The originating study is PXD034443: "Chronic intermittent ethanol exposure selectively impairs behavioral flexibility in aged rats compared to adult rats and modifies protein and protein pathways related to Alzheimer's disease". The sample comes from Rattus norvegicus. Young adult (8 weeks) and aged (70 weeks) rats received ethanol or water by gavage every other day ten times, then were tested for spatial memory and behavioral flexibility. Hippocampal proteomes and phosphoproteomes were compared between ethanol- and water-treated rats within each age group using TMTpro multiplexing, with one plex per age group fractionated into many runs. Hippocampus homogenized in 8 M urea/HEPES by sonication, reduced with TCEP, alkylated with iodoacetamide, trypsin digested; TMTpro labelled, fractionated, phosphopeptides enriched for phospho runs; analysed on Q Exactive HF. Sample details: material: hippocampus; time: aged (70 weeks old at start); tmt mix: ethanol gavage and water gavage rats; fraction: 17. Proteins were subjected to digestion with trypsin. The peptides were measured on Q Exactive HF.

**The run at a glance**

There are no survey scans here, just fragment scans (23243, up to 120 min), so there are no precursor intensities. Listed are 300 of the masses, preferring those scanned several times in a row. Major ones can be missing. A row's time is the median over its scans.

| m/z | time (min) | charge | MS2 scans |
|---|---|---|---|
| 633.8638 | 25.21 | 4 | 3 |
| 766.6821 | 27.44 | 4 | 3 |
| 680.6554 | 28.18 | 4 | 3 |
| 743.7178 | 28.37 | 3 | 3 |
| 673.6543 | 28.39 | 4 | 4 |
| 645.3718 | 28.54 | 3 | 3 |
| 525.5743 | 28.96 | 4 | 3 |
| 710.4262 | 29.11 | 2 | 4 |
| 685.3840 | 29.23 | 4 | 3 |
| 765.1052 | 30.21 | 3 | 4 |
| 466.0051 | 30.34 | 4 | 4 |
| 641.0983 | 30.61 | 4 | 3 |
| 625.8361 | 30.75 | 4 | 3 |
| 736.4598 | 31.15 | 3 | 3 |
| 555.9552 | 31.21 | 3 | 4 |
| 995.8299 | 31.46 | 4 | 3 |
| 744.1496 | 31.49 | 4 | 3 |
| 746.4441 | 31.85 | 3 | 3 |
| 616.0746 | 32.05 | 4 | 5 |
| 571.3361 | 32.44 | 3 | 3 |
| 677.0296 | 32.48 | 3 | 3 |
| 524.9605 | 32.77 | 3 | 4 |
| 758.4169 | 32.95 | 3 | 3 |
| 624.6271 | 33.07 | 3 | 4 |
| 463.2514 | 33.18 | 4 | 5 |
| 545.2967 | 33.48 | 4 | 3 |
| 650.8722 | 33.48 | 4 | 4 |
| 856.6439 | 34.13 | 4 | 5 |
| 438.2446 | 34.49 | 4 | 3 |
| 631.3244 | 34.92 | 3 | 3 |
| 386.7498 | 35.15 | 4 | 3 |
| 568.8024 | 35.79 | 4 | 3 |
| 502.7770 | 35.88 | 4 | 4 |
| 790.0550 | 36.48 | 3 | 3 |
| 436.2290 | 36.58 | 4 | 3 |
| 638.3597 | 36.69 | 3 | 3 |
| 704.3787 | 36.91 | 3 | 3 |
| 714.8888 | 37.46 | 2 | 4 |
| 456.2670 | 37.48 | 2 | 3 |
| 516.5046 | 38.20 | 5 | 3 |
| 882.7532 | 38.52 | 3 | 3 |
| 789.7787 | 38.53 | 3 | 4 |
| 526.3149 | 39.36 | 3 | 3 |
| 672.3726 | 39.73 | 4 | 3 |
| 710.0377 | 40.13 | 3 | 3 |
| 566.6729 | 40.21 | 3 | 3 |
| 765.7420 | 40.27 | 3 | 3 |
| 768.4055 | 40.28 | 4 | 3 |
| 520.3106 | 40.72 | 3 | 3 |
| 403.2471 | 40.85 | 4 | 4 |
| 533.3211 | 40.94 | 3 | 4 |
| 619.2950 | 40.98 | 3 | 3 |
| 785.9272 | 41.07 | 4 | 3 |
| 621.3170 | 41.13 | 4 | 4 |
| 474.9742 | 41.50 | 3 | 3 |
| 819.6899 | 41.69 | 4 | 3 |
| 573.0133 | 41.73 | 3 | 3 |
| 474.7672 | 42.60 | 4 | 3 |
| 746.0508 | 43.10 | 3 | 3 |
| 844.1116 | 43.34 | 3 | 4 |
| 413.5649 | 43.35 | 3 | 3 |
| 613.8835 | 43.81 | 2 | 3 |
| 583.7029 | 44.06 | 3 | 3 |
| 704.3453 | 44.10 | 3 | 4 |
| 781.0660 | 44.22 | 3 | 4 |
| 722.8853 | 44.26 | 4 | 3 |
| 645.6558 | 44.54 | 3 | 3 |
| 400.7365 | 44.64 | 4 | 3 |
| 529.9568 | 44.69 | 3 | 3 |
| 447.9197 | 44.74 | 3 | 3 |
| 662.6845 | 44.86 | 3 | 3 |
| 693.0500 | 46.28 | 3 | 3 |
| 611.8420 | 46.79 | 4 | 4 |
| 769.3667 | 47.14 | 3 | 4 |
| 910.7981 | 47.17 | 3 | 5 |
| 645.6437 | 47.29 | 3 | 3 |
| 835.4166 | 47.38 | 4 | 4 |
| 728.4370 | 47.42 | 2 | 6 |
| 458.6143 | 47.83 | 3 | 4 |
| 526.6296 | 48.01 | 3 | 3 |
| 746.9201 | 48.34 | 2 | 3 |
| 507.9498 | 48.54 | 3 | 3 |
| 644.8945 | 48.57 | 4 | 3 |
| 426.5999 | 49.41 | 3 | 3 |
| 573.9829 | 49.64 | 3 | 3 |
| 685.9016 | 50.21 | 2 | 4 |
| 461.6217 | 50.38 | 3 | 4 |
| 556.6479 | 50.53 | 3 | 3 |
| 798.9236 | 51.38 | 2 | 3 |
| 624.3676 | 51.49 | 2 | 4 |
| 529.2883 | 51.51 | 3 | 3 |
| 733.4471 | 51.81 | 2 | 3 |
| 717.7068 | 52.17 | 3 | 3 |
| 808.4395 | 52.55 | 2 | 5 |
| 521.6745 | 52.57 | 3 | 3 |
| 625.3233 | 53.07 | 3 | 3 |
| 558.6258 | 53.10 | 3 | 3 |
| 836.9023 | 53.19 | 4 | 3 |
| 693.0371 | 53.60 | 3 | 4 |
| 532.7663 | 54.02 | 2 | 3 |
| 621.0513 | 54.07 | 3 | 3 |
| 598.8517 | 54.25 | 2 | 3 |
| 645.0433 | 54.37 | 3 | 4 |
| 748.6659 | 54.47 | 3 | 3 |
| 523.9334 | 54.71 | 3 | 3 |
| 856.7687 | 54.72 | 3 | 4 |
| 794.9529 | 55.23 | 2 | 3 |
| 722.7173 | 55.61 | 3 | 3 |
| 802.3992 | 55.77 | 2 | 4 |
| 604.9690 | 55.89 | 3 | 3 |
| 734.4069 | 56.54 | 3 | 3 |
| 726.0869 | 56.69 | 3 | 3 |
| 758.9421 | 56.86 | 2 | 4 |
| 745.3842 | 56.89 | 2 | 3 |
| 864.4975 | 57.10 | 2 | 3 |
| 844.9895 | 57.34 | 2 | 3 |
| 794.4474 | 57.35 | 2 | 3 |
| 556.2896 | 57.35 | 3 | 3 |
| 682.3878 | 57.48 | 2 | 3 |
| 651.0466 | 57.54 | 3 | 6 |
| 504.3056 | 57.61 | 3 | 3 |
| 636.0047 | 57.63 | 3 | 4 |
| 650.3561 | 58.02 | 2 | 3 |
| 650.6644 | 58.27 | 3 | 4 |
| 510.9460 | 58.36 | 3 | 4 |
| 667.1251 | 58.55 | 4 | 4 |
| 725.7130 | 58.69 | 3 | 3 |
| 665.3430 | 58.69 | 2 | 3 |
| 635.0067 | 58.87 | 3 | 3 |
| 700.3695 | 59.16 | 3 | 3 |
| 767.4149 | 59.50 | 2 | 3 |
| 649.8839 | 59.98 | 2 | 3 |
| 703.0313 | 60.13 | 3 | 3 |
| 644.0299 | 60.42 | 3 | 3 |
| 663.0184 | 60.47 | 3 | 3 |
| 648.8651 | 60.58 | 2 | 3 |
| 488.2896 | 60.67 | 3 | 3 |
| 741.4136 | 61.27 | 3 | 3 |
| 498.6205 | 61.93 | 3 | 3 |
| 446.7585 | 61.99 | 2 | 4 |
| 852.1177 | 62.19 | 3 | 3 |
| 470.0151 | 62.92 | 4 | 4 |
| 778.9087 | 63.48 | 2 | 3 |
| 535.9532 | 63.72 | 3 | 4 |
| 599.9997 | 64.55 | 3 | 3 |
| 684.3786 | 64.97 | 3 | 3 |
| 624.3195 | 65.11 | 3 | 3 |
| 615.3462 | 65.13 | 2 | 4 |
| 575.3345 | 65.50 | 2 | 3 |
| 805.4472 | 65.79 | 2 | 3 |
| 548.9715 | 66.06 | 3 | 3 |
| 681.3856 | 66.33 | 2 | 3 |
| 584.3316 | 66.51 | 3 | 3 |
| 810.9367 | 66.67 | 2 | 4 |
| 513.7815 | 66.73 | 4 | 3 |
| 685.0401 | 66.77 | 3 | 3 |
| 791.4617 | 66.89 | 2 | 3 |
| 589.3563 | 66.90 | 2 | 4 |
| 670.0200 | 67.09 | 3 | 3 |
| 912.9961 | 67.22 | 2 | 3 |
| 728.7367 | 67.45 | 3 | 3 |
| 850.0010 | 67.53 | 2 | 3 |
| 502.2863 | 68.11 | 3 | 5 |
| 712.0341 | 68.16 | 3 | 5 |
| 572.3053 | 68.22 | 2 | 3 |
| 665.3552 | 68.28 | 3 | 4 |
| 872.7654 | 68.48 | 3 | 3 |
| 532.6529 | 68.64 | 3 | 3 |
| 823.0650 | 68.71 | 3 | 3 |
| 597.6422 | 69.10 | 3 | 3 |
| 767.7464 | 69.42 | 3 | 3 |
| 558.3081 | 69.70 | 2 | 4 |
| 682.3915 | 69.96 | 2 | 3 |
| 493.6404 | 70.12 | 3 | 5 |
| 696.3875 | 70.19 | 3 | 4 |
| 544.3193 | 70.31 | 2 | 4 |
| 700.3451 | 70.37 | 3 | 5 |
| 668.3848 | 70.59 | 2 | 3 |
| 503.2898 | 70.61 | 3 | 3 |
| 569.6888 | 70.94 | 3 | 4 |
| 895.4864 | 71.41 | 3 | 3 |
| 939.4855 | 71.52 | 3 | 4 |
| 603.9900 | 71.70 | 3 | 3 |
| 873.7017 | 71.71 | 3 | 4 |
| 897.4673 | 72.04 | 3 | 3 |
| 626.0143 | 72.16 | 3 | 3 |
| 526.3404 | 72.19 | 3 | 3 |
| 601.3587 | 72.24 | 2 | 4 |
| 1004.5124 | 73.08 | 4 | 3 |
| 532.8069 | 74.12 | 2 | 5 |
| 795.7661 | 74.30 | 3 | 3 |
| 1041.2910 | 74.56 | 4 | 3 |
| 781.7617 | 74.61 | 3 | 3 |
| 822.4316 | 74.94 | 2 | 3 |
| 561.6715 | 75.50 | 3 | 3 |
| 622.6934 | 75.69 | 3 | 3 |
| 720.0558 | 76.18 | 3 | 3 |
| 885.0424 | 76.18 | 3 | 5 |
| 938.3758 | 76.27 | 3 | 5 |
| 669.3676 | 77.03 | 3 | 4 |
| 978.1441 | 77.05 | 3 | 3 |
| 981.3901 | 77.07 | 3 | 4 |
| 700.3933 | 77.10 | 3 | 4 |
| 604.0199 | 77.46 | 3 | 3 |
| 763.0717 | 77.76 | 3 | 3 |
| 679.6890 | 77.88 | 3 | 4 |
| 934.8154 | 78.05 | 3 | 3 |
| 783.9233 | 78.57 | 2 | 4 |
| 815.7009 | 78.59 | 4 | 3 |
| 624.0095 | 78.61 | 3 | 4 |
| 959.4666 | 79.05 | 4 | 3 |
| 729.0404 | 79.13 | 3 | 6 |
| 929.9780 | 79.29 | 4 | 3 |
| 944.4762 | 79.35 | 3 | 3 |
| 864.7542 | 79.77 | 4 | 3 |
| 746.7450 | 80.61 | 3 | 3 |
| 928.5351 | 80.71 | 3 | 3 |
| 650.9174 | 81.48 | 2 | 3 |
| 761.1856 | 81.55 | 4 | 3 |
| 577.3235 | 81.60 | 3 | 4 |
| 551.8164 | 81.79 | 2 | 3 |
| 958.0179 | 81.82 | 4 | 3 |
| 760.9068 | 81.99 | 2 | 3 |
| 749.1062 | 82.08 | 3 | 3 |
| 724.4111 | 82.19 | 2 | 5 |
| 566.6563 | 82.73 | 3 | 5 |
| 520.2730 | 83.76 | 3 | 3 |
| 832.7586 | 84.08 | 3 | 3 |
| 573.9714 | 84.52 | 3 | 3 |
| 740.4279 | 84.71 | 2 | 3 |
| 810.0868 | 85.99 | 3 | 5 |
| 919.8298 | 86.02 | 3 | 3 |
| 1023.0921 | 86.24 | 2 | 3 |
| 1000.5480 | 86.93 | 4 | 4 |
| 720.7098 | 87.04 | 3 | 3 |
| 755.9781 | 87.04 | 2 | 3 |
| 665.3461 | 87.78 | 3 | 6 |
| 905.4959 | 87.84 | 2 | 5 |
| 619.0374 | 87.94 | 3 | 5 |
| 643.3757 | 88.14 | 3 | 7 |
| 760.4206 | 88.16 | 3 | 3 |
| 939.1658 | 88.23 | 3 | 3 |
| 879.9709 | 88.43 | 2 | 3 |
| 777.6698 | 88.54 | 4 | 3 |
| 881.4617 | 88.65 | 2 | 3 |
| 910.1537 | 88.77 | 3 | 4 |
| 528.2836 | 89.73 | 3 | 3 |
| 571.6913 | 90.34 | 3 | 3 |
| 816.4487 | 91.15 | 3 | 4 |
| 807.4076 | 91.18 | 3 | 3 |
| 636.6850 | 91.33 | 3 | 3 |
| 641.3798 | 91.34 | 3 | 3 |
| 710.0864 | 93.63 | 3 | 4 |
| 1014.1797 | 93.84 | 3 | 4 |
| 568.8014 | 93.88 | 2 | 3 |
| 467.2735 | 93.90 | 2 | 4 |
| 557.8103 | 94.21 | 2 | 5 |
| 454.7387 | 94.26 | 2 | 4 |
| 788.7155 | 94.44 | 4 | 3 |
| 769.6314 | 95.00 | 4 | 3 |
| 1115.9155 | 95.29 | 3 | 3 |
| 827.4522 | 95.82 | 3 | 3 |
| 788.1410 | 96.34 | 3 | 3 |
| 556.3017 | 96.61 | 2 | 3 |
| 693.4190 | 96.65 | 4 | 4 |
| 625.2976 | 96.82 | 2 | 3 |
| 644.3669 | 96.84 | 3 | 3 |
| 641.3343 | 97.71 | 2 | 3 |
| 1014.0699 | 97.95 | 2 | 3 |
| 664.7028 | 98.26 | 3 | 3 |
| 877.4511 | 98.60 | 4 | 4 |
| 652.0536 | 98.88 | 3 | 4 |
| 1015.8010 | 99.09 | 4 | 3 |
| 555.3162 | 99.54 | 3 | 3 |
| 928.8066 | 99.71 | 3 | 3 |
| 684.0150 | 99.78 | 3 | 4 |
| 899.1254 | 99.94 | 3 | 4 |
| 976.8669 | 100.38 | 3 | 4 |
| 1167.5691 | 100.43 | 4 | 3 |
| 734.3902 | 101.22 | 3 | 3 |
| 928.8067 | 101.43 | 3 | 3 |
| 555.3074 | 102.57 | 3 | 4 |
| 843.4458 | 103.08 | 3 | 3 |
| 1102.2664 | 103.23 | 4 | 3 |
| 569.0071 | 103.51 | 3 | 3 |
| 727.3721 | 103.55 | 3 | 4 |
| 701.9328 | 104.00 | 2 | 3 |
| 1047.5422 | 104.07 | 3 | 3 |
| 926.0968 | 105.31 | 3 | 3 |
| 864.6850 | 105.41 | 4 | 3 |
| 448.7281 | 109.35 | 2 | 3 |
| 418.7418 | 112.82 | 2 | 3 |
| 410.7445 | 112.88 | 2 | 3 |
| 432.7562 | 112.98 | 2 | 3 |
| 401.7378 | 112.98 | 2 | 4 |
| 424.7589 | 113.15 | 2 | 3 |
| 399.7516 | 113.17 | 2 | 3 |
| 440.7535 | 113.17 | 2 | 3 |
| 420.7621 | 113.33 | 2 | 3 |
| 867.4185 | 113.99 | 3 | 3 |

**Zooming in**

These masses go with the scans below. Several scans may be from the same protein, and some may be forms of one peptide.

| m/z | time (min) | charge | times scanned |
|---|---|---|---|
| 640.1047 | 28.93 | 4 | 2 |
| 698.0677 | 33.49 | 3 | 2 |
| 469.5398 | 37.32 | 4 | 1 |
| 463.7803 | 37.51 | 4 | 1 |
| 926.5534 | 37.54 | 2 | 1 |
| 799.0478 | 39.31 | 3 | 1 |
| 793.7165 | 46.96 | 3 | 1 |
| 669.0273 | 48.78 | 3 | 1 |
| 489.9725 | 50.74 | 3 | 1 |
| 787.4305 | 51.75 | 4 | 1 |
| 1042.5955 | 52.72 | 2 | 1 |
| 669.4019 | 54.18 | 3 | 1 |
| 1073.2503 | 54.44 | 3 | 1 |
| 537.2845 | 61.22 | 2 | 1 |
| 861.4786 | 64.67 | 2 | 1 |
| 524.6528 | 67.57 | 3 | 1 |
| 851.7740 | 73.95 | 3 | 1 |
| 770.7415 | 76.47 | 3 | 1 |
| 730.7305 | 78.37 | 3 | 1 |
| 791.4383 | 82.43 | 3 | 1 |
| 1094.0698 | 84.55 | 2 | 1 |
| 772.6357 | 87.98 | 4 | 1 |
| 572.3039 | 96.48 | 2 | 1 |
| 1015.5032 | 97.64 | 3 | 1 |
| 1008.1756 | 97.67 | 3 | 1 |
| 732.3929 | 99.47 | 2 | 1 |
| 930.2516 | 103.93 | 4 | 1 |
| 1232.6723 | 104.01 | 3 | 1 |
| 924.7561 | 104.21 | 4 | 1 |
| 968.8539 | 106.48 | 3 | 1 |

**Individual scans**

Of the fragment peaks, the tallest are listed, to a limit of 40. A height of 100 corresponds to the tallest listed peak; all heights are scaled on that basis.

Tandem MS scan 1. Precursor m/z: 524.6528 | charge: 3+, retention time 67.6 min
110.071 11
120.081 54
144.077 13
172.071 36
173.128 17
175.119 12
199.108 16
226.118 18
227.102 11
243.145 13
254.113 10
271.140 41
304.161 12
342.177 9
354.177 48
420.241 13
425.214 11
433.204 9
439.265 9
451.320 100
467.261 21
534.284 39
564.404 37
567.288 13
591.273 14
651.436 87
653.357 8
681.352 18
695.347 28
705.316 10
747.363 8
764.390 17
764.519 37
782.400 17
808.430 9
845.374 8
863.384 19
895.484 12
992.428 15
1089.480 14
Matched peaks: y1+ 451.32, y2+ 564.40, y3+ 651.44, y4+ 764.52, b2+ 172.07, b3+ 271.14, b4+ 342.18, b7+ 567.29, b8+ 695.35, b9+ 808.43, b3-NH3+ 254.11, a2+ 144.08, a3+ 243.15, int(APG) 226.12, int(PGAQ) 354.18, int(PGAQI) 467.26
Match: NGVAPGAQILSIK(tmtpro) (confidence 99%)
Source protein: Tripeptidyl-peptidase 2 (Tpp2, Q64560)

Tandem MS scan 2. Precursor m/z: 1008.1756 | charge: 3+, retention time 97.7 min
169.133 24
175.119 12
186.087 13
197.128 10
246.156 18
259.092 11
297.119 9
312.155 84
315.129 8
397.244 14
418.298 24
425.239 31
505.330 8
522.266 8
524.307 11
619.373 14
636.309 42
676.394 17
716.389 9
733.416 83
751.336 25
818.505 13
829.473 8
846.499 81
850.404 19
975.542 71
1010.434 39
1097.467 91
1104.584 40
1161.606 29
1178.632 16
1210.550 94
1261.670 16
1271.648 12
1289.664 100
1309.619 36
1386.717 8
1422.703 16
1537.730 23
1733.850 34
Matched peaks: y1+ 175.12, y2+ 246.16, y4+ 522.27, y5+ 636.31, y6+ 751.34, y7+ 850.40, y8+ 1010.43, y9+ 1097.47, y10+ 1210.55, y11+ 1309.62, y12+ 1422.70, y13+ 1537.73, y15+ 1733.85, b1+ 418.30, b2+ 505.33, b3+ 619.37, b4+ 676.39, b5+ 733.42, b6+ 846.50, b7+ 975.54, b8+ 1104.58, b9+ 1161.61, b10+ 1289.66, b11+ 1386.72, b5-NH3+ 716.39, b6-NH3+ 829.47, b10-H2O+ 1271.65, a6+ 818.51, a10+ 1261.67, int(PV-CO) 169.13, int(GQ) 186.09, int(PV) 197.13, int(EE) 259.09, int(EGQ-H2O) 297.12, int(PVD) 312.16, int(EGQ) 315.13, int(PVDL) 425.24, int(PVDLV) 524.31
Match: (tmtpro)-ISNGGLEEGQPVDLVLSC(cam)VDNFEAR (confidence 50%); or (tmtpro)-LSNGGLEEGQPVDLVLSC(cam)VDNFEAR (confidence 50%)
Source protein: Ubiquitin-like modifier-activating enzyme 5 (Uba5, Q5M7A4)

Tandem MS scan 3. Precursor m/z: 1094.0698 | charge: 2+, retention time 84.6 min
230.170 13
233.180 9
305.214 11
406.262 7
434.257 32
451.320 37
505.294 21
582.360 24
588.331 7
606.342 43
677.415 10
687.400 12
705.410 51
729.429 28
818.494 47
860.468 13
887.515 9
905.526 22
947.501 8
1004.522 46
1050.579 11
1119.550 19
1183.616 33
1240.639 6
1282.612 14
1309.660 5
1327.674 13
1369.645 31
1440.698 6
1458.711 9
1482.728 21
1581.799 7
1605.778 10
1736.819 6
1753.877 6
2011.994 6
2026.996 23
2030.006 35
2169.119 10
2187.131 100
Matched peaks: y1+ 451.32, y2+ 582.36, y3+ 729.43, y4+ 860.47, y5+ 947.50, y6+ 1004.52, y7+ 1119.55, y8+ 1282.61, y9+ 1369.65, y10+ 1482.73, y11+ 1581.80, y13+ 1753.88, b1+ 434.26, b2+ 505.29, b3+ 606.34, b4+ 705.41, b5+ 818.49, b6+ 905.53, b8+ 1183.62, b9+ 1240.64, b10+ 1327.67, b11+ 1458.71, b12+ 1605.78, b13+ 1736.82, b3-H2O+ 588.33, b4-H2O+ 687.40, b6-H2O+ 887.52, b7-H2O+ 1050.58, b10-H2O+ 1309.66, b11-H2O+ 1440.70, a1+ 406.26, a4+ 677.42, p+ 2187.13, whole tag 305.21
Match: (tmtpro)-EATVLSYDGSMFMK(tmtpro) (confidence 99%)
Source protein: Neurexin-1 (Nrxn1, Q63372)

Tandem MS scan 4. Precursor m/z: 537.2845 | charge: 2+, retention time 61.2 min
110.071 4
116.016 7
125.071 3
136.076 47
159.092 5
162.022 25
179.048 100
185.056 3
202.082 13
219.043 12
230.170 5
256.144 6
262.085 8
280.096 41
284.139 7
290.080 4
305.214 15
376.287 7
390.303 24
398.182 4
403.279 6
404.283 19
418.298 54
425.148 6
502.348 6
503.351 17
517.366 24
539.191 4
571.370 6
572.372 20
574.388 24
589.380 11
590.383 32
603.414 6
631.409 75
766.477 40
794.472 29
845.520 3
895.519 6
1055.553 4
Matched peaks: y3+ 280.10, b4+ 794.47, y3-H2O+ 262.09, a4+ 766.48, immonium Y 136.08, whole tag 305.21
Match: (tmtpro)-YINVGM(ox)G (confidence 60%)
Source protein: Antisense paternally expressed gene 3 (Apeg3, A0A8I5ZY71), if the peptide is right

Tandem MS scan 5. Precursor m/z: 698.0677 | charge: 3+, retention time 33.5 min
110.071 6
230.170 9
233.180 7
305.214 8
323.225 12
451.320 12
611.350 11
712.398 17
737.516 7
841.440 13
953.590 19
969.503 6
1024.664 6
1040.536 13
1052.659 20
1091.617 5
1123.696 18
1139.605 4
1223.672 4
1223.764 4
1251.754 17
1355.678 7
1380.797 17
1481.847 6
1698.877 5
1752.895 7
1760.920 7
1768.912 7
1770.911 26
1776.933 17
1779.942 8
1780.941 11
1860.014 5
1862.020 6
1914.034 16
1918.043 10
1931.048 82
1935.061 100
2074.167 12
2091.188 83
Matched peaks: y1+ 451.32, y2+ 611.35, y3+ 712.40, y4+ 841.44, y5+ 969.50, y6+ 1040.54, y7+ 1139.61, y9+ 1355.68, b1+ 737.52, b3+ 953.59, b4+ 1052.66, b5+ 1123.70, b6+ 1251.75, b7+ 1380.80, b8+ 1481.85, a4+ 1024.66, a6+ 1223.76, whole tag 305.21
Match: (tmtpro)-K(tmtpro)SEVAQETC(cam)K(tmtpro) (confidence 99%)
Source protein: Histidine protein methyltransferase 1 homolog (Mettl18, Q4KM84)

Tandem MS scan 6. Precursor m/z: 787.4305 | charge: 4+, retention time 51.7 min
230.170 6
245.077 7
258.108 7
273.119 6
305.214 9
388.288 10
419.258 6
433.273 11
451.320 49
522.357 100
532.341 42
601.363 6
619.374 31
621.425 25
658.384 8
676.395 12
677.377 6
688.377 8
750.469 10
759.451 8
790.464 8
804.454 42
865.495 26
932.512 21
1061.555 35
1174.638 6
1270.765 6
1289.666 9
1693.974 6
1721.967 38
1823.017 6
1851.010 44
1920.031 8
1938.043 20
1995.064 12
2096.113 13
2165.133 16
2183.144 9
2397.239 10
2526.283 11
Matched peaks: y1+ 451.32, y2+ 522.36, y3+ 621.43, y4+ 750.47, y5+ 865.50, b2+ 433.27, b3+ 532.34, b4+ 619.37, b5+ 676.40, b6+ 804.45, b7+ 932.51, b8+ 1061.56, b9+ 1174.64, b10+ 1289.67, b11+ 1721.97, b12+ 1851.01, b13+ 1938.04, b14+ 1995.06, b15+ 2096.11, b16+ 2183.14, b18+ 2397.24, b19+ 2526.28, b4-H2O+ 601.36, b5-H2O+ 658.38, b13-H2O+ 1920.03, b16-H2O+ 2165.13, a11+ 1693.97, a12+ 1823.02, int(DE) 245.08, int(QE) 258.11, int(SGQ) 273.12, int(DK(tmtpro)E) 677.38, int(ELDK(tmtpro)) 790.46, whole tag 305.21
Match: (tmtpro)-GAVSGQQELDK(tmtpro)ESGTSVDEVAK(tmtpro) (confidence 99%)
Source protein: a variant or close relative of Methionine aminopeptidase 2 (Metap2, P38062)

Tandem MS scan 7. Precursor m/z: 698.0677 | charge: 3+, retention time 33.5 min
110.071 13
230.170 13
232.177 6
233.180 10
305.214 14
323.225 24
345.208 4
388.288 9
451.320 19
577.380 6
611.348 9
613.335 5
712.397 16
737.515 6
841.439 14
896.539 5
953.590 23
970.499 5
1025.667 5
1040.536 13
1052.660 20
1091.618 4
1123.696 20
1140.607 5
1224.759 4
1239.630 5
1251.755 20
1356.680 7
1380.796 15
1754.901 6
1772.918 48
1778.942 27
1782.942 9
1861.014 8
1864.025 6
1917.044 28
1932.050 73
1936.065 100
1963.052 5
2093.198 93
The same precursor as scan 5 and at about the same time. The peaks in common include scan 5's b5+, b6+, b7+, y1+, y2+, y3+, y4+ and y6+.
Matched peaks: y1+ 451.32, y2+ 611.35, y3+ 712.40, y4+ 841.44, y6+ 1040.54, b1+ 737.52, b3+ 953.59, b4+ 1052.66, b5+ 1123.70, b6+ 1251.76, b7+ 1380.80, whole tag 305.21
Match: (tmtpro)-K(tmtpro)SEVAQETC(cam)K(tmtpro) (confidence 99%)
Source protein: Histidine protein methyltransferase 1 homolog (Mettl18, Q4KM84)

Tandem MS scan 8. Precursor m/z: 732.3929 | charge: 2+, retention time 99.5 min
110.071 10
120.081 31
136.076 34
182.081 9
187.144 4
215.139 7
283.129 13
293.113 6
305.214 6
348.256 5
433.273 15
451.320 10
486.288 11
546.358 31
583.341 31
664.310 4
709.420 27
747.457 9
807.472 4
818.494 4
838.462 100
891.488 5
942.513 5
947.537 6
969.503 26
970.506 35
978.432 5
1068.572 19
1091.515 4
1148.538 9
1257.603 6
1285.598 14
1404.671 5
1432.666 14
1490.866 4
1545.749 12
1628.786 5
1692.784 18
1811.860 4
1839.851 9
Matched peaks: y1+ 182.08, y2+ 283.13, b1+ 433.27, b2+ 546.36, b3+ 709.42, b4+ 838.46, b5+ 969.50, b6+ 1068.57, int(LT-CO) 187.14, int(LT) 215.14, int(YE) 293.11, immonium Y 136.08, whole tag 305.21
Match: (tmtpro)-QLYEMVLTY (confidence 99%)
Source protein: Tripeptidyl-peptidase 2 (Tpp2, Q64560)

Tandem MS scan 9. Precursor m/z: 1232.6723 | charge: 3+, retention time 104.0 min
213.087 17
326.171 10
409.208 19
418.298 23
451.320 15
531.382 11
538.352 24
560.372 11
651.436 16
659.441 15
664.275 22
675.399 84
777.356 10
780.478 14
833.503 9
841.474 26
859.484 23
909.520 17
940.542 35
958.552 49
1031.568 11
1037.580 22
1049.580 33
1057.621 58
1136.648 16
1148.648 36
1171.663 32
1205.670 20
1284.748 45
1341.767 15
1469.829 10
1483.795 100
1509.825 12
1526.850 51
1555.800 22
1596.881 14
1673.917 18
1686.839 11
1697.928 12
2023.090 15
Matched peaks: y1+ 451.32, y2+ 538.35, y3+ 651.44, y4+ 780.48, y5+ 909.52, y6+ 1037.58, y7+ 1136.65, y10+ 1483.80, y11+ 1596.88, y12+ 1697.93, y15+ 2023.09, b1+ 418.30, b3+ 560.37, b4+ 675.40, b6+ 859.48, b7+ 958.55, b8+ 1057.62, b9+ 1171.66, b10+ 1284.75, b11+ 1341.77, b12+ 1469.83, b13+ 1526.85, b14+ 1673.92, b6-H2O+ 841.47, b7-H2O+ 940.54, b13-NH3+ 1509.83, int(DP) 213.09, int(PDI) 326.17
Match: (tmtpro)-LAADPSVVNLGQGFPDITLPSYVQEELSK(tmtpro) (confidence 99%)
Source protein: Kynurenine--oxoglutarate transaminase 3 (Kyat3, Q58FK9)

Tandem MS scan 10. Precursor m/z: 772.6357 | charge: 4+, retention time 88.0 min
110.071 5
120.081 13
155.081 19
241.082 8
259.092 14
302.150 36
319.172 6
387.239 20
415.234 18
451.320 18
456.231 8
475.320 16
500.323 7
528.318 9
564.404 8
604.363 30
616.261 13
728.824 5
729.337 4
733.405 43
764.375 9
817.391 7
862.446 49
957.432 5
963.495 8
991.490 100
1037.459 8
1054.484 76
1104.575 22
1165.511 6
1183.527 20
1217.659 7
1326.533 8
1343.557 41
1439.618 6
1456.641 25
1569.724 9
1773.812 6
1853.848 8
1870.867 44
Matched peaks: y3+ 319.17, y4+ 456.23, y5+ 616.26, y8+ 957.43, y9+ 1054.48, y10+ 1183.53, y11+ 1343.56, y12+ 1456.64, y12++ 728.82, y13+ 1569.72, y15+ 1773.81, y16+ 1870.87, b2+ 475.32, b3+ 604.36, b4+ 733.41, b5+ 862.45, b6+ 991.49, b7+ 1104.58, b8+ 1217.66, y9-NH3+ 1037.46, y10-H2O+ 1165.51, y11-NH3+ 1326.53, y12-NH3+ 1439.62, y16-NH3+ 1853.85, a6+ 963.50, int(PG) 155.08, int(EE-H2O) 241.08, int(EE) 259.09, int(PGF) 302.15, int(LPGF) 415.23, int(PGFIL) 528.32, immonium H 110.07, immonium F 120.08
Match: (tmtpro)-GIEEEEILPGFILC(cam)EPNNLC(cam)HSGR (confidence 99%)
Source protein: a variant or close relative of G1 to S phase transition 1 (Gspt1, M0RC00)

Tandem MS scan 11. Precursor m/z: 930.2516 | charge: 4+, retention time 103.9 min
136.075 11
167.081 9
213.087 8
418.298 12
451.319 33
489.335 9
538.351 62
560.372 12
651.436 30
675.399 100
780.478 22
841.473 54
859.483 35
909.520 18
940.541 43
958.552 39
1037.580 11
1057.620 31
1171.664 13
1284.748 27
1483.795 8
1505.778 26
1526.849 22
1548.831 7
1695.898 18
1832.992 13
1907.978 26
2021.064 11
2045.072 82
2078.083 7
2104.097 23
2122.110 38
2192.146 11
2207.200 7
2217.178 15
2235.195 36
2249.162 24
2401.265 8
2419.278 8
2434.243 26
Compared with scan 9, this peptide measures about 21.98 Da heavier. The peaks in common include scan 9's b13+, y1+, y2+, y3+, y4+, y5+, y6+ and y10+. Moved by the same mass: scan 9's y15+ to 2045.07.
Matched peaks: y1+ 451.32, y2+ 538.35, y3+ 651.44, y4+ 780.48, y5+ 909.52, y6+ 1037.58, y10+ 1483.80, y15+ 2045.07, y16+ 2192.15, y17+ 2249.16, y19+ 2434.24, b1+ 418.30, b2+ 489.34, b3+ 560.37, b4+ 675.40, b6+ 859.48, b7+ 958.55, b8+ 1057.62, b9+ 1171.66, b10+ 1284.75, b13+ 1526.85, b16+ 1907.98, b17+ 2021.06, b18+ 2122.11, b19+ 2235.20, b21+ 2419.28, b6-H2O+ 841.47, b7-H2O+ 940.54, b18-H2O+ 2104.10, b19-H2O+ 2217.18, b21-H2O+ 2401.27, a19+ 2207.20, int(DP) 213.09, immonium Y 136.08
Match: (tmtpro)-LAADPSVVNLGQGFPDITLPSYVQEELSK(tmtpro) with a sodium ion in place of a proton (+21.982 Da) (unlocalised) (confidence 90%)
Source protein: Kynurenine--oxoglutarate transaminase 3 (Kyat3, Q58FK9)

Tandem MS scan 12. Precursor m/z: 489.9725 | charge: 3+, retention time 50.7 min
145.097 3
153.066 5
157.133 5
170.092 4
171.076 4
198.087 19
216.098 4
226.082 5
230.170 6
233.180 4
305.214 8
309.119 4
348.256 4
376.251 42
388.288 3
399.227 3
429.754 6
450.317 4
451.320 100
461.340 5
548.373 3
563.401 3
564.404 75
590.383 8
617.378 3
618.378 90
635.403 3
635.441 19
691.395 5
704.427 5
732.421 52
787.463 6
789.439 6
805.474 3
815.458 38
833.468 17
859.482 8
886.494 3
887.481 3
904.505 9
Matched peaks: y1+ 451.32, y2+ 564.40, y3+ 635.44, b1+ 376.25, b3+ 618.38, b4+ 732.42, b5+ 833.47, b6+ 904.51, b5-H2O+ 815.46, b6-H2O+ 886.49, b6-NH3+ 887.48, a1+ 348.26, a2+ 461.34, a3+ 590.38, a4+ 704.43, a5+ 805.47, int(NT-H2O) 198.09, int(NT) 216.10, whole tag 305.21
Match: (tmtpro)-ALENTAIK(tmtpro) (confidence 99%)
Source protein: Tripeptidyl-peptidase 2 (Tpp2, Q64560)

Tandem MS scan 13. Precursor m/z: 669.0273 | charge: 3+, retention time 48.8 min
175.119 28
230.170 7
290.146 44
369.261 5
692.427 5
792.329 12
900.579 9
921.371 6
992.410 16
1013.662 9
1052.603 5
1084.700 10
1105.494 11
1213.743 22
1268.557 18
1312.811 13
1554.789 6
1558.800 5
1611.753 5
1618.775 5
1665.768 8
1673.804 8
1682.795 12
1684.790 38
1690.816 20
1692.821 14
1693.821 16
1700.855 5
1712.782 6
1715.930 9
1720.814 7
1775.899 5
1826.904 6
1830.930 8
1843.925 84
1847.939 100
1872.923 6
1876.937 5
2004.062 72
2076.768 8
Matched peaks: no ion series assigned
Match: unknown

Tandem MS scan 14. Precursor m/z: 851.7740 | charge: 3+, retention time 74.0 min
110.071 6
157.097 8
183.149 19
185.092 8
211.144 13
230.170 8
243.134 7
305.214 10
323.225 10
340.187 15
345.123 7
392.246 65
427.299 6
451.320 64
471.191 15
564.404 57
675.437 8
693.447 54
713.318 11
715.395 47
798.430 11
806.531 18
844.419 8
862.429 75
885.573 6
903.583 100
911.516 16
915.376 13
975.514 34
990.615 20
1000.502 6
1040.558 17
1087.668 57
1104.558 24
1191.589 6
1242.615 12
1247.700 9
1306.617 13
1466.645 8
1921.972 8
Matched peaks: y1+ 451.32, y2+ 564.40, y3+ 693.45, y4+ 806.53, y5+ 903.58, y6+ 990.62, y7+ 1087.67, y8+ 1247.70, b1+ 392.25, b4+ 715.40, b5+ 862.43, b6+ 975.51, b7+ 1104.56, b8+ 1191.59, b9+ 1306.62, b10+ 1466.65, y3-H2O+ 675.44, y5-H2O+ 885.57, b5-CH4SO+ 798.43, b5-H2O+ 844.42, b6-CH4SO+ 911.52, b7-CH4SO+ 1040.56, b9-CH4SO+ 1242.62, int(PS-CO) 157.10, int(PL-CO) 183.15, int(PS) 185.09, int(PL) 211.14, int(LE) 243.13, int(PLE) 340.19, int(C(cam)PS) 345.12, int(PPEM(ox)) 471.19, int(PPEM(ox)LE) 713.32, whole tag 305.21
Match: (tmtpro)-SPPEM(ox)LESDC(cam)PSPLELK(tmtpro) (confidence 99%)
Source protein: Dual specificity calcium/calmodulin-dependent 3',5'-cyclic nucleotide phosphodiesterase 1B (Pde1b, Q01066)

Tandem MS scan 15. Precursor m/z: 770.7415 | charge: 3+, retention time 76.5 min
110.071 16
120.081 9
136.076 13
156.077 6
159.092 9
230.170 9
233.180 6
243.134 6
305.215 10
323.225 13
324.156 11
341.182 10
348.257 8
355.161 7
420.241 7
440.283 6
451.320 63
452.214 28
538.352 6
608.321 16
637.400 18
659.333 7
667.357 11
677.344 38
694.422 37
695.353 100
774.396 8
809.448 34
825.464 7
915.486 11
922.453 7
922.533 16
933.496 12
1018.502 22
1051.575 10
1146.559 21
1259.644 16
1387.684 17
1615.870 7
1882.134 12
Matched peaks: y1+ 451.32, y2+ 637.40, y3+ 694.42, y4+ 809.45, y5+ 922.53, y6+ 1051.58, y11+ 1615.87, b1+ 420.24, b3+ 608.32, b4+ 695.35, b7+ 1018.50, b8+ 1146.56, b9+ 1259.64, b4-H2O+ 677.34, b5-H2O+ 774.40, a4+ 667.36, int(LE) 243.13, int(PPE) 324.16, int(PEQ) 355.16, int(PPEQ) 452.21, immonium W 159.09, whole tag 305.22
Match: (tmtpro)-DSTSPPEQLELDGWK(tmtpro) (confidence 99%)
Source protein: tRNA methyltransferase 10 homolog C (Trmt10c, Q5U2R4)

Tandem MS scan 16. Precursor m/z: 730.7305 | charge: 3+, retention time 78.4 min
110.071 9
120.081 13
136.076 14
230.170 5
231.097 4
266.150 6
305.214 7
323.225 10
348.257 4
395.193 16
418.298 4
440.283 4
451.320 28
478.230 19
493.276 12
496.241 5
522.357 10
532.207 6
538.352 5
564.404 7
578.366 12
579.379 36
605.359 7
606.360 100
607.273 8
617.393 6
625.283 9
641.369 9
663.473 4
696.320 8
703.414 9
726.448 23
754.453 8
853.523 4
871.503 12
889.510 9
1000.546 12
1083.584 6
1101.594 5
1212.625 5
Matched peaks: y1+ 451.32, y2+ 522.36, y3+ 579.38, y4+ 726.45, y5+ 889.51, b2+ 493.28, b3+ 606.36, b4+ 703.41, b6+ 871.50, b7+ 1000.55, b8+ 1101.59, b8-H2O+ 1083.58, b9-H2O+ 1212.63, a3+ 578.37, int(ET) 231.10, int(PPA) 266.15, int(PPAE) 395.19, int(PPAET) 496.24, int(PPAETE) 625.28, immonium F 120.08, immonium Y 136.08, whole tag 305.21
Match: (tmtpro)-MGIPPAETEAYFGAK(tmtpro) (confidence 99%)
Source protein: Potassium voltage-gated channel subfamily KQT member 2 (Kcnq2, O88943)

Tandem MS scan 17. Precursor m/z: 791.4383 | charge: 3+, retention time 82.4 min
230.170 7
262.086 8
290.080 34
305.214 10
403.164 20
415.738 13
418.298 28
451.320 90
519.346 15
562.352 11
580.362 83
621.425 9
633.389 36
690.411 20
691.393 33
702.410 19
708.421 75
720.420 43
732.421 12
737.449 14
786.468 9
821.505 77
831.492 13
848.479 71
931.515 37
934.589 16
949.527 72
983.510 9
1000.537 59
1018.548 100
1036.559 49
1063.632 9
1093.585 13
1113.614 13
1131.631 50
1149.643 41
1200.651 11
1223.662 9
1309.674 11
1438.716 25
Matched peaks: y1+ 451.32, y2+ 580.36, y3+ 708.42, y4+ 821.51, y5+ 934.59, y6+ 1063.63, y7+ 1223.66, b1+ 418.30, b2+ 519.35, b3+ 633.39, b4+ 720.42, b5+ 848.48, b6+ 949.53, b7+ 1036.56, b8+ 1149.64, b9+ 1309.67, b10+ 1438.72, y2-H2O+ 562.35, y3-H2O+ 690.41, y3-NH3+ 691.39, b4-H2O+ 702.41, b6-H2O+ 931.52, b7-H2O+ 1018.55, b8-H2O+ 1131.63, int(C(cam)E-CO) 262.09, int(C(cam)E) 290.08, int(LC(cam)E) 403.16, whole tag 305.21
Match: (tmtpro)-LTNSQTSLC(cam)EILQEK(tmtpro) (confidence 99%)
Source protein: Adenylate cyclase type 9 (Adcy9, M0R5U4)

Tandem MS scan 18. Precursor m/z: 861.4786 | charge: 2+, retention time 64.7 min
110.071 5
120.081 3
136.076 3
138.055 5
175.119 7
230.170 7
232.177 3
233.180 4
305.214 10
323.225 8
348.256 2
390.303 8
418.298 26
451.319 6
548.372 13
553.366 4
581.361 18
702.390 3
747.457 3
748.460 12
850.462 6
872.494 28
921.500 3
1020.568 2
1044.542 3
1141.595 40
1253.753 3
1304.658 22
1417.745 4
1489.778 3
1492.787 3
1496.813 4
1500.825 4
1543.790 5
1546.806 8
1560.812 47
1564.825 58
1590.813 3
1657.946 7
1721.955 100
Matched peaks: y1+ 175.12, y7+ 702.39, y9+ 872.49, y11+ 1044.54, y12+ 1141.60, y13+ 1304.66, b1+ 418.30, b2+ 581.36, b5+ 850.46, b6+ 921.50, b7+ 1020.57, a1+ 390.30, a2+ 553.37, p+ 1721.96, immonium Y 136.08, whole tag 305.21
Match: (tmtpro)-LYPGDAVSLQGAAR (confidence 99%)
Source protein: Carbohydrate sulfotransferase 2 (rCG_25901, A6I254)

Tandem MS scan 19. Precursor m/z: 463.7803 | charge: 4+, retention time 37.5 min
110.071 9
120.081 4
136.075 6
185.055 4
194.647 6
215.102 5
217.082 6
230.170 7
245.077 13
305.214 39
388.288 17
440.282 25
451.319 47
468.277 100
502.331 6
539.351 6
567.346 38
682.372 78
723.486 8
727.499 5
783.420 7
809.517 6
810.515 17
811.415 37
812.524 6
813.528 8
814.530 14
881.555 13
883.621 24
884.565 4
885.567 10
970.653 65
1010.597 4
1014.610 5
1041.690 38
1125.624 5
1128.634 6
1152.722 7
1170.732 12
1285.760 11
Matched peaks: y1+ 451.32, y2+ 883.62, y3+ 970.65, y4+ 1041.69, y5+ 1170.73, y6+ 1285.76, b1+ 468.28, b2+ 567.35, b3+ 682.37, b4+ 811.42, y5-H2O+ 1152.72, a1+ 440.28, a2+ 539.35, a4+ 783.42, int(VD) 215.10, int(DE-CO) 217.08, int(DE) 245.08, immonium Y 136.08, whole tag 305.21
Match: (tmtpro)-YVDEASK(tmtpro)K(tmtpro) (confidence 99%)
Source protein: Small ribosomal subunit protein uS9 (Rps16, P62250)

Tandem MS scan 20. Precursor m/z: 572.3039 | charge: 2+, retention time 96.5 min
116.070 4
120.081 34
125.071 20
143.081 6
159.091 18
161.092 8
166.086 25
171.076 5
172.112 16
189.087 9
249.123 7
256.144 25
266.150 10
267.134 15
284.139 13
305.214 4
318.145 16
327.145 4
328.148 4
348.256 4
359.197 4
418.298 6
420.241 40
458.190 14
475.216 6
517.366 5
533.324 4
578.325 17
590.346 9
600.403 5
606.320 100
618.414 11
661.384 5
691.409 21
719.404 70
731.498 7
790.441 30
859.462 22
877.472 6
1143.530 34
Matched peaks: y1+ 166.09, y2+ 267.13, b1+ 420.24, b2+ 606.32, b3+ 719.40, b4+ 790.44, b5+ 877.47, y2-H2O+ 249.12, b5-H2O+ 859.46, a2+ 578.33, a3+ 691.41, int(ST-CO) 161.09, int(ST-H2O) 171.08, int(ST) 189.09, immonium F 120.08, immonium W 159.09, whole tag 305.21
Match: (tmtpro)-DWLASTF (confidence 99%)
Source protein: Dual specificity calcium/calmodulin-dependent 3',5'-cyclic nucleotide phosphodiesterase 1B (Pde1b, Q01066) (or a close relative)

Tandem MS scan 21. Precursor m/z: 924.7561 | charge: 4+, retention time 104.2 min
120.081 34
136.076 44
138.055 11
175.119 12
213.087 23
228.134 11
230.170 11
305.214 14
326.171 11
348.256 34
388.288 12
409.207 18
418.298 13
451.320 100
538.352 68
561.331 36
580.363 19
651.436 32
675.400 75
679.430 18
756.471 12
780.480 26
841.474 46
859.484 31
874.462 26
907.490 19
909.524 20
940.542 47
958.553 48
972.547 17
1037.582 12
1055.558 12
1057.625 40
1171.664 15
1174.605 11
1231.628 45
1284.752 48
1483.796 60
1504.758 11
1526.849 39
Same neutral mass as scan 9, at another charge and at about the same time. The peaks in common include scan 9's b13+, y1+, y2+, y3+, y4+, y5+, y6+ and y10+.
Matched peaks: y1+ 451.32, y2+ 538.35, y3+ 651.44, y4+ 780.48, y5+ 909.52, y6+ 1037.58, y10+ 1483.80, b1+ 418.30, b4+ 675.40, b6+ 859.48, b7+ 958.55, b8+ 1057.63, b9+ 1171.66, b10+ 1284.75, b13+ 1526.85, b6-H2O+ 841.47, b7-H2O+ 940.54, int(DP) 213.09, int(NL) 228.13, int(PDI) 326.17, immonium F 120.08, immonium Y 136.08, whole tag 305.21
Match: (tmtpro)-LAADPSVVNLGQGFPDITLPSYVQEELSK(tmtpro) (confidence 99%)
Source protein: Kynurenine--oxoglutarate transaminase 3 (Kyat3, Q58FK9)

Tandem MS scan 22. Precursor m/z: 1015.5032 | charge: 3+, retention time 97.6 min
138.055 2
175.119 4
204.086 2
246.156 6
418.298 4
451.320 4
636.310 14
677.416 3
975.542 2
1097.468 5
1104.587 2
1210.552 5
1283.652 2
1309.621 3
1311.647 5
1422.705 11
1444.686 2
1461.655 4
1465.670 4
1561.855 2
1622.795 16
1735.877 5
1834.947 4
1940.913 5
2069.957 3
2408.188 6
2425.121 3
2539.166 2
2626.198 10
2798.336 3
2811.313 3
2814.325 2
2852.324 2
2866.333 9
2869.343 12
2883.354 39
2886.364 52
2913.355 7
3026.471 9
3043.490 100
Matched peaks: no ion series assigned
Match: no peptide assigned

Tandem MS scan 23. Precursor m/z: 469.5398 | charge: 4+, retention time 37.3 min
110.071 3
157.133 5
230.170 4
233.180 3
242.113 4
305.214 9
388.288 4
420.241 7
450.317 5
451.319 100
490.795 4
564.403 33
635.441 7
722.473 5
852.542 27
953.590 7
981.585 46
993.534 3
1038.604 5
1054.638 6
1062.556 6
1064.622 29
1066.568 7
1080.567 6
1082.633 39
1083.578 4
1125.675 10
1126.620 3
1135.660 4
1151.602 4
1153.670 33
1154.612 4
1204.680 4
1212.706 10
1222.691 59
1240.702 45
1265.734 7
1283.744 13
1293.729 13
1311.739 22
Matched peaks: y1+ 451.32, y2+ 564.40, y3+ 635.44, y4+ 722.47, b1+ 420.24, b2+ 852.54, b3+ 981.59, b4+ 1082.63, b5+ 1153.67, b6+ 1240.70, b7+ 1311.74, b4-H2O+ 1064.62, b5-H2O+ 1135.66, b6-H2O+ 1222.69, b7-H2O+ 1293.73, a3+ 953.59, a4+ 1054.64, a5+ 1125.68, a6+ 1212.71, a7+ 1283.74, whole tag 305.21
Match: (tmtpro)-DK(tmtpro)ETASAIK(tmtpro) (confidence 99%)
Source protein: Hyccin PI4KA lipid kinase complex subunit 2 (Hycc2, A0ABK0LQQ4)

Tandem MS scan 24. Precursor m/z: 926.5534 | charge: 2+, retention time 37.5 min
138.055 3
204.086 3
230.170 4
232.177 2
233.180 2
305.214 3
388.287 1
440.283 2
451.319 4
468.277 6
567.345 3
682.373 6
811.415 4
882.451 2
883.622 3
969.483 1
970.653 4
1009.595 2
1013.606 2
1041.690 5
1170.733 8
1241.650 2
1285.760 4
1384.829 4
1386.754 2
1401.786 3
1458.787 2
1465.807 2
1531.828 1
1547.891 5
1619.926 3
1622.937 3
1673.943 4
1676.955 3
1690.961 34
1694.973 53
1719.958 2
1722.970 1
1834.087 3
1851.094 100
Same neutral mass as scan 19, at another charge and at about the same time. Recurring here: scan 19's b3+, b4+, y1+, y2+, y3+, y4+, y5+ and y6+.
Matched peaks: y1+ 451.32, y2+ 883.62, y3+ 970.65, y4+ 1041.69, y5+ 1170.73, y6+ 1285.76, y7+ 1384.83, b1+ 468.28, b2+ 567.35, b3+ 682.37, b4+ 811.42, b5+ 882.45, b6+ 969.48, b7+ 1401.79, a1+ 440.28, whole tag 305.21
Match: (tmtpro)-YVDEASK(tmtpro)K(tmtpro) (confidence 99%)
Source protein: Small ribosomal subunit protein uS9 (Rps16, P62250)

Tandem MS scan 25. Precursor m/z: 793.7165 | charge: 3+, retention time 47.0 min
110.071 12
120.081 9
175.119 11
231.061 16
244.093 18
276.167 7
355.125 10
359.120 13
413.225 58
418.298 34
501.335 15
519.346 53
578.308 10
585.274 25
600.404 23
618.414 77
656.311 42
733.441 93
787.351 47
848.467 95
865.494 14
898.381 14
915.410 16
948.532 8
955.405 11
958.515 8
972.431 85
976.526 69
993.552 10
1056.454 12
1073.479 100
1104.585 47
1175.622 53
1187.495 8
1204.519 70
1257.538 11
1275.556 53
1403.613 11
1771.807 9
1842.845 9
Matched peaks: y1+ 175.12, y2+ 276.17, y3+ 413.23, y5+ 585.27, y6+ 656.31, y7+ 787.35, y8+ 915.41, y9+ 972.43, y10+ 1073.48, y11+ 1204.52, y12+ 1275.56, y13+ 1403.61, b1+ 418.30, b2+ 519.35, b3+ 618.41, b4+ 733.44, b5+ 848.47, b6+ 976.53, b7+ 1104.59, b8+ 1175.62, y8-NH3+ 898.38, y9-NH3+ 955.41, y10-NH3+ 1056.45, y11-NH3+ 1187.50, y12-H2O+ 1257.54, b2-H2O+ 501.34, b3-H2O+ 600.40, b6-H2O+ 958.52, a6+ 948.53, int(DD) 231.06, int(DQ) 244.09, int(DDQ) 359.12, immonium H 110.07
Match: (tmtpro)-LTVDDQQAMTGQMAGDHTR (confidence 99%)
Source protein: Neurexin-1 (Nrxn1, Q63372)

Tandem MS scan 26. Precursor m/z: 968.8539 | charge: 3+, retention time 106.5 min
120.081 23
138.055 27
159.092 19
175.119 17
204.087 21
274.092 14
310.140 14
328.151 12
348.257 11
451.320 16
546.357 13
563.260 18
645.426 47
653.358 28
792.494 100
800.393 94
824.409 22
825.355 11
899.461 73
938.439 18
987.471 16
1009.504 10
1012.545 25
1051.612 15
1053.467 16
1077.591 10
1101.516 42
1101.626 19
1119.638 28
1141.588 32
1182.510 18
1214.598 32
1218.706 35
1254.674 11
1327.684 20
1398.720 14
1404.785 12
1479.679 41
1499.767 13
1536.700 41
Matched peaks: y1+ 175.12, y7+ 824.41, y8+ 987.47, y9+ 1101.52, y10+ 1214.60, y11+ 1327.68, y12+ 1398.72, y13+ 1499.77, b3+ 546.36, b4+ 645.43, b5+ 792.49, b8+ 1119.64, b9+ 1218.71, b10+ 1404.79, b8-H2O+ 1101.63, a1+ 348.26, int(PTE-H2O) 310.14, int(PTE) 328.15, immonium F 120.08, immonium W 159.09
Match: (tmtpro)-AGLVFPTEVWTALLNYGYVGC(cam)IR isolated at M+1 (confidence 99%)
Source protein: Neurexin-1 (Nrxn1, Q63372)

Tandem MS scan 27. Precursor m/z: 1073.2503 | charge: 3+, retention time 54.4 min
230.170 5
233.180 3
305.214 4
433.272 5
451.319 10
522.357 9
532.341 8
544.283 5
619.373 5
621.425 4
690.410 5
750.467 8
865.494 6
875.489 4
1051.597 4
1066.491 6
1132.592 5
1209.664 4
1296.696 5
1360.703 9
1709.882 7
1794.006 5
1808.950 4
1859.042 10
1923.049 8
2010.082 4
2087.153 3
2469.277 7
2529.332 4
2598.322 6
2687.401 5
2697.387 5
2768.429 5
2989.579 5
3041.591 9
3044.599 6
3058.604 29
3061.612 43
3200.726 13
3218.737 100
Matched peaks: y1+ 451.32, y2+ 522.36, y3+ 621.43, y4+ 750.47, y5+ 865.49, y7+ 1051.60, y9+ 1209.66, y10+ 1296.70, b2+ 433.27, b3+ 532.34, b4+ 619.37, b5+ 690.41, b7+ 875.49, b9+ 1132.59, b11+ 1360.70, y21-NH3+ 2768.43, whole tag 305.21
Match: (tmtpro)-GAVSAGQQELDK(tmtpro)ESGTSVDEVAK(tmtpro) (confidence 99%)
Source protein: Methionine aminopeptidase 2 (Metap2, P38062)

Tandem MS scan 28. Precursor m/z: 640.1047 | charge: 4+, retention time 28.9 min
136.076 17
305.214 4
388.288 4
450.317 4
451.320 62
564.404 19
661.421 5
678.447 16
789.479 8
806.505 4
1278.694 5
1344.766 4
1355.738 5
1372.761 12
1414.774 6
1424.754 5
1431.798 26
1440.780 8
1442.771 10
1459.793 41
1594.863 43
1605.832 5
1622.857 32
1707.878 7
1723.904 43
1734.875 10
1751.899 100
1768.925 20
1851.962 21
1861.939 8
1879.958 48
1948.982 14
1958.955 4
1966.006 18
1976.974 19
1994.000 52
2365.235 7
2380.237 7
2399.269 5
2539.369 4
Matched peaks: y1+ 451.32, y2+ 564.40, y3+ 678.45, y4+ 806.51, b10+ 1372.76, b11+ 1459.79, b12+ 1622.86, b13+ 1751.90, b14+ 1879.96, b15+ 1994.00, y3-NH3+ 661.42, y4-NH3+ 789.48, b10-NH3+ 1355.74, b11-NH3+ 1442.77, b12-NH3+ 1605.83, b13-NH3+ 1734.88, b14-H2O+ 1861.94, b15-NH3+ 1976.97, a10+ 1344.77, a11+ 1431.80, a12+ 1594.86, a13+ 1723.90, a14+ 1851.96, a15+ 1966.01, immonium Y 136.08, whole tag 305.21
Match: (tmtpro)-RTPGRPTSSQSYEQNIK(tmtpro) (confidence 90%)
Source protein: Eukaryotic translation initiation factor 4E type 2 (Eif4e2, A0A0U1RRU1)

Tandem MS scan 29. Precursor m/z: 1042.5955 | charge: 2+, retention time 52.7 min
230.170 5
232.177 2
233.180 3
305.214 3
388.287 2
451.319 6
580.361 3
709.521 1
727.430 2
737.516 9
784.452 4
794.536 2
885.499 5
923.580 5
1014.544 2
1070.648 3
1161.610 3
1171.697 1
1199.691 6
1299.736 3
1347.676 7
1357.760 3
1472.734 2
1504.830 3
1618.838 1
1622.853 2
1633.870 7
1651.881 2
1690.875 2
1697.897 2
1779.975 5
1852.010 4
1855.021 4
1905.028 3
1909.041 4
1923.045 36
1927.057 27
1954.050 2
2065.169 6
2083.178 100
Matched peaks: y1+ 451.32, y2+ 580.36, y3+ 727.43, y4+ 784.45, y5+ 885.50, y6+ 1014.54, y7+ 1161.61, y9+ 1347.68, b1+ 737.52, b2+ 794.54, b3+ 923.58, b4+ 1070.65, b5+ 1199.69, b7+ 1357.76, b8+ 1504.83, b9+ 1633.87, a1+ 709.52, a5+ 1171.70, whole tag 305.21
Match: (tmtpro)-K(tmtpro)GEFETGFEK(tmtpro) (confidence 99%)
Source protein: G1 to S phase transition 1 (Gspt1, M0RC00)

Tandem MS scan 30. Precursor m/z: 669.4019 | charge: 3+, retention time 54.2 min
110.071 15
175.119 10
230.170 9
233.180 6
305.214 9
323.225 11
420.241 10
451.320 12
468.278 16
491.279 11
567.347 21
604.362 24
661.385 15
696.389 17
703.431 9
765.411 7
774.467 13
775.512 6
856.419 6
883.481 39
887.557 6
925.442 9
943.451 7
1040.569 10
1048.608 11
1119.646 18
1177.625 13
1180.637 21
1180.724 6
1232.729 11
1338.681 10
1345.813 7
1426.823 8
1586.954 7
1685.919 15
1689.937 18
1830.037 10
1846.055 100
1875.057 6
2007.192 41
Matched peaks: y1+ 175.12, y4+ 775.51, y7+ 1048.61, y8+ 1119.65, y9+ 1232.73, y10+ 1345.81, y13+ 1586.95, b1+ 420.24, b4+ 661.39, b5+ 774.47, b6+ 887.56, whole tag 305.21
Match: (tmtpro)-DGALLIAGSEAPK(tmtpro)R (confidence 98%)
Source protein: Potassium voltage-gated channel subfamily KQT member 2 (Kcnq2, O88943)

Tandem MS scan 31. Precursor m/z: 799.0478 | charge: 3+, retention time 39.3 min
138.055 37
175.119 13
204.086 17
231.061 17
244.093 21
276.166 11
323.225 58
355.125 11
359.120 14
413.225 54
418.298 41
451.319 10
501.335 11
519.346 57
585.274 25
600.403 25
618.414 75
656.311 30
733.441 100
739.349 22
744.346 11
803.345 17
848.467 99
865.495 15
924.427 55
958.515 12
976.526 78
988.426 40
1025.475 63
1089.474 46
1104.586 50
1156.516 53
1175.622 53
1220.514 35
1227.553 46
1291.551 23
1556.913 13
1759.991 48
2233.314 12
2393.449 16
Against scan 25, the neutral mass is about 15.99 Da heavier. Recurring here: that scan's b6+, b7+, b8+, y1+, y2+, y3+, y5+ and y6+. Moved by the same mass: scan 25's y7+ to 803.35, y9+ to 988.43, y10+ to 1089.47, y11+ to 1220.51, y12+ to 1291.55.
Matched peaks: y1+ 175.12, y2+ 276.17, y3+ 413.23, y5+ 585.27, y6+ 656.31, y7+ 803.35, y9+ 988.43, y10+ 1089.47, y11+ 1220.51, y12+ 1291.55, b1+ 418.30, b2+ 519.35, b3+ 618.41, b4+ 733.44, b5+ 848.47, b6+ 976.53, b7+ 1104.59, b8+ 1175.62, y7-CH4SO+ 739.35, y9-CH4SO+ 924.43, y10-CH4SO+ 1025.48, y11-CH4SO+ 1156.52, y12-CH4SO+ 1227.55, b2-H2O+ 501.34, b3-H2O+ 600.40, b6-H2O+ 958.52, int(DD) 231.06, int(DQ) 244.09, int(DDQ) 359.12
Match: (tmtpro)-LTVDDQQAMTGQM(ox)AGDHTR (confidence 99%)
Source protein: Neurexin-1 (Nrxn1, Q63372)

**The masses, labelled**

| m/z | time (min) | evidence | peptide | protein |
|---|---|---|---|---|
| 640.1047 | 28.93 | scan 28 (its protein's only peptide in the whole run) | (tmtpro)-RTPGRPTSSQSYEQNIK(tmtpro) | Eif4e2 (rests on one peptide) |
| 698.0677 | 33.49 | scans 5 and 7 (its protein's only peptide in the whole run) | (tmtpro)-K(tmtpro)SEVAQETC(cam)K(tmtpro) | Mettl18 (rests on one peptide) |
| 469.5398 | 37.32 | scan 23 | (tmtpro)-DK(tmtpro)ETASAIK(tmtpro) | Hycc2 |
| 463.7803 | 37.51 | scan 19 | (tmtpro)-YVDEASK(tmtpro)K(tmtpro) | Rps16 |
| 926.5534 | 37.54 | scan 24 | (tmtpro)-YVDEASK(tmtpro)K(tmtpro) | Rps16 |
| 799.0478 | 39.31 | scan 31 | (tmtpro)-LTVDDQQAMTGQM(ox)AGDHTR | Nrxn1 |
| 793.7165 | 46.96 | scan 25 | (tmtpro)-LTVDDQQAMTGQMAGDHTR | Nrxn1 |
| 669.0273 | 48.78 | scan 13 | not assigned | - |
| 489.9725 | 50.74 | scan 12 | (tmtpro)-ALENTAIK(tmtpro) | Tpp2 |
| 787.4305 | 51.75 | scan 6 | (tmtpro)-GAVSGQQELDK(tmtpro)ESGTSVDEVAK(tmtpro) | a variant or close relative of Metap2 |
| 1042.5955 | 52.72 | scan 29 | (tmtpro)-K(tmtpro)GEFETGFEK(tmtpro) | Gspt1 |
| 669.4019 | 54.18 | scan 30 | (tmtpro)-DGALLIAGSEAPK(tmtpro)R | Kcnq2 |
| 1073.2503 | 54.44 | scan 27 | (tmtpro)-GAVSAGQQELDK(tmtpro)ESGTSVDEVAK(tmtpro) | Metap2 |
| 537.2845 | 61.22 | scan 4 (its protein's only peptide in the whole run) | (tmtpro)-YINVGM(ox)G (uncertain) | Apeg3, if the peptide is right (rests on one peptide) |
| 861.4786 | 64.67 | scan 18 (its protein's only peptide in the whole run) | (tmtpro)-LYPGDAVSLQGAAR | Carbohydrate sulfotransferase 2 (A6I254) (rests on one peptide) |
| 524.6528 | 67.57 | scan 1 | NGVAPGAQILSIK(tmtpro) | Tpp2 |
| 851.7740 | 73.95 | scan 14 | (tmtpro)-SPPEM(ox)LESDC(cam)PSPLELK(tmtpro) | Pde1b |
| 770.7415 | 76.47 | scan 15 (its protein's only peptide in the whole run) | (tmtpro)-DSTSPPEQLELDGWK(tmtpro) | Trmt10c (rests on one peptide) |
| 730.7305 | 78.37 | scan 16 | (tmtpro)-MGIPPAETEAYFGAK(tmtpro) | Kcnq2 |
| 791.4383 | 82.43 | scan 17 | (tmtpro)-LTNSQTSLC(cam)EILQEK(tmtpro) | Adcy9 |
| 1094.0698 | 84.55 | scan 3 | (tmtpro)-EATVLSYDGSMFMK(tmtpro) | Nrxn1 |
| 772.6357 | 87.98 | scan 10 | (tmtpro)-GIEEEEILPGFILC(cam)EPNNLC(cam)HSGR | a variant or close relative of Gspt1 |
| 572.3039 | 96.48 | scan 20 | (tmtpro)-DWLASTF | Pde1b (or a close relative) |
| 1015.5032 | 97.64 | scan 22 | not assigned | - |
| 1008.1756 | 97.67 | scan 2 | (tmtpro)-ISNGGLEEGQPVDLVLSC(cam)VDNFEAR (I or L uncertain) | Uba5 |
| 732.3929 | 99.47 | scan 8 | (tmtpro)-QLYEMVLTY | Tpp2 |
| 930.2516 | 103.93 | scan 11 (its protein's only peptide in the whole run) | (tmtpro)-LAADPSVVNLGQGFPDITLPSYVQEELSK(tmtpro), carrying a sodium ion in place of a proton (+21.982 Da) at an undetermined site | Kyat3 (rests on one peptide) |
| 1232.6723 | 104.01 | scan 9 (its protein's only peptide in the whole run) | (tmtpro)-LAADPSVVNLGQGFPDITLPSYVQEELSK(tmtpro) | Kyat3 (rests on one peptide) |
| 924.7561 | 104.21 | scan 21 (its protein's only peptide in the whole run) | (tmtpro)-LAADPSVVNLGQGFPDITLPSYVQEELSK(tmtpro) | Kyat3 (rests on one peptide) |
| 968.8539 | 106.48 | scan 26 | (tmtpro)-AGLVFPTEVWTALLNYGYVGC(cam)IR isolated at M+1 | Nrxn1 |

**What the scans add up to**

- Scans 1, 8 and 12: 3 peptides of Tripeptidyl-peptidase 2 (Tpp2, Q64560). These scans cover residues 283-295, 481-488 and 818-826 of its 1249 residues.
- Scans 3, 25, 26 and 31: 3 peptides of Neurexin-1 (Nrxn1, Q63372). These scans cover residues 646-668, 738-751 and 846-864 of its 1530 residues.
- Scans 6 and 27: 2 peptides of Methionine aminopeptidase 2 (Metap2, P38062) or of its close relatives.
- Scans 10 and 29: 2 peptides of G1 to S phase transition 1 (Gspt1, M0RC00) or of its close relatives.
- Scans 14 and 20: 2 peptides of Dual specificity calcium/calmodulin-dependent 3',5'-cyclic nucleotide phosphodiesterase 1B (Pde1b, Q01066). These scans cover residues 7-23 and 98-104 of its 535 residues. 1 of the peptides could also come from a close relative.
- Scans 16 and 30: 2 peptides of Potassium voltage-gated channel subfamily KQT member 2 (Kcnq2, O88943). These scans cover residues 37-50 and 631-645 of its 852 residues.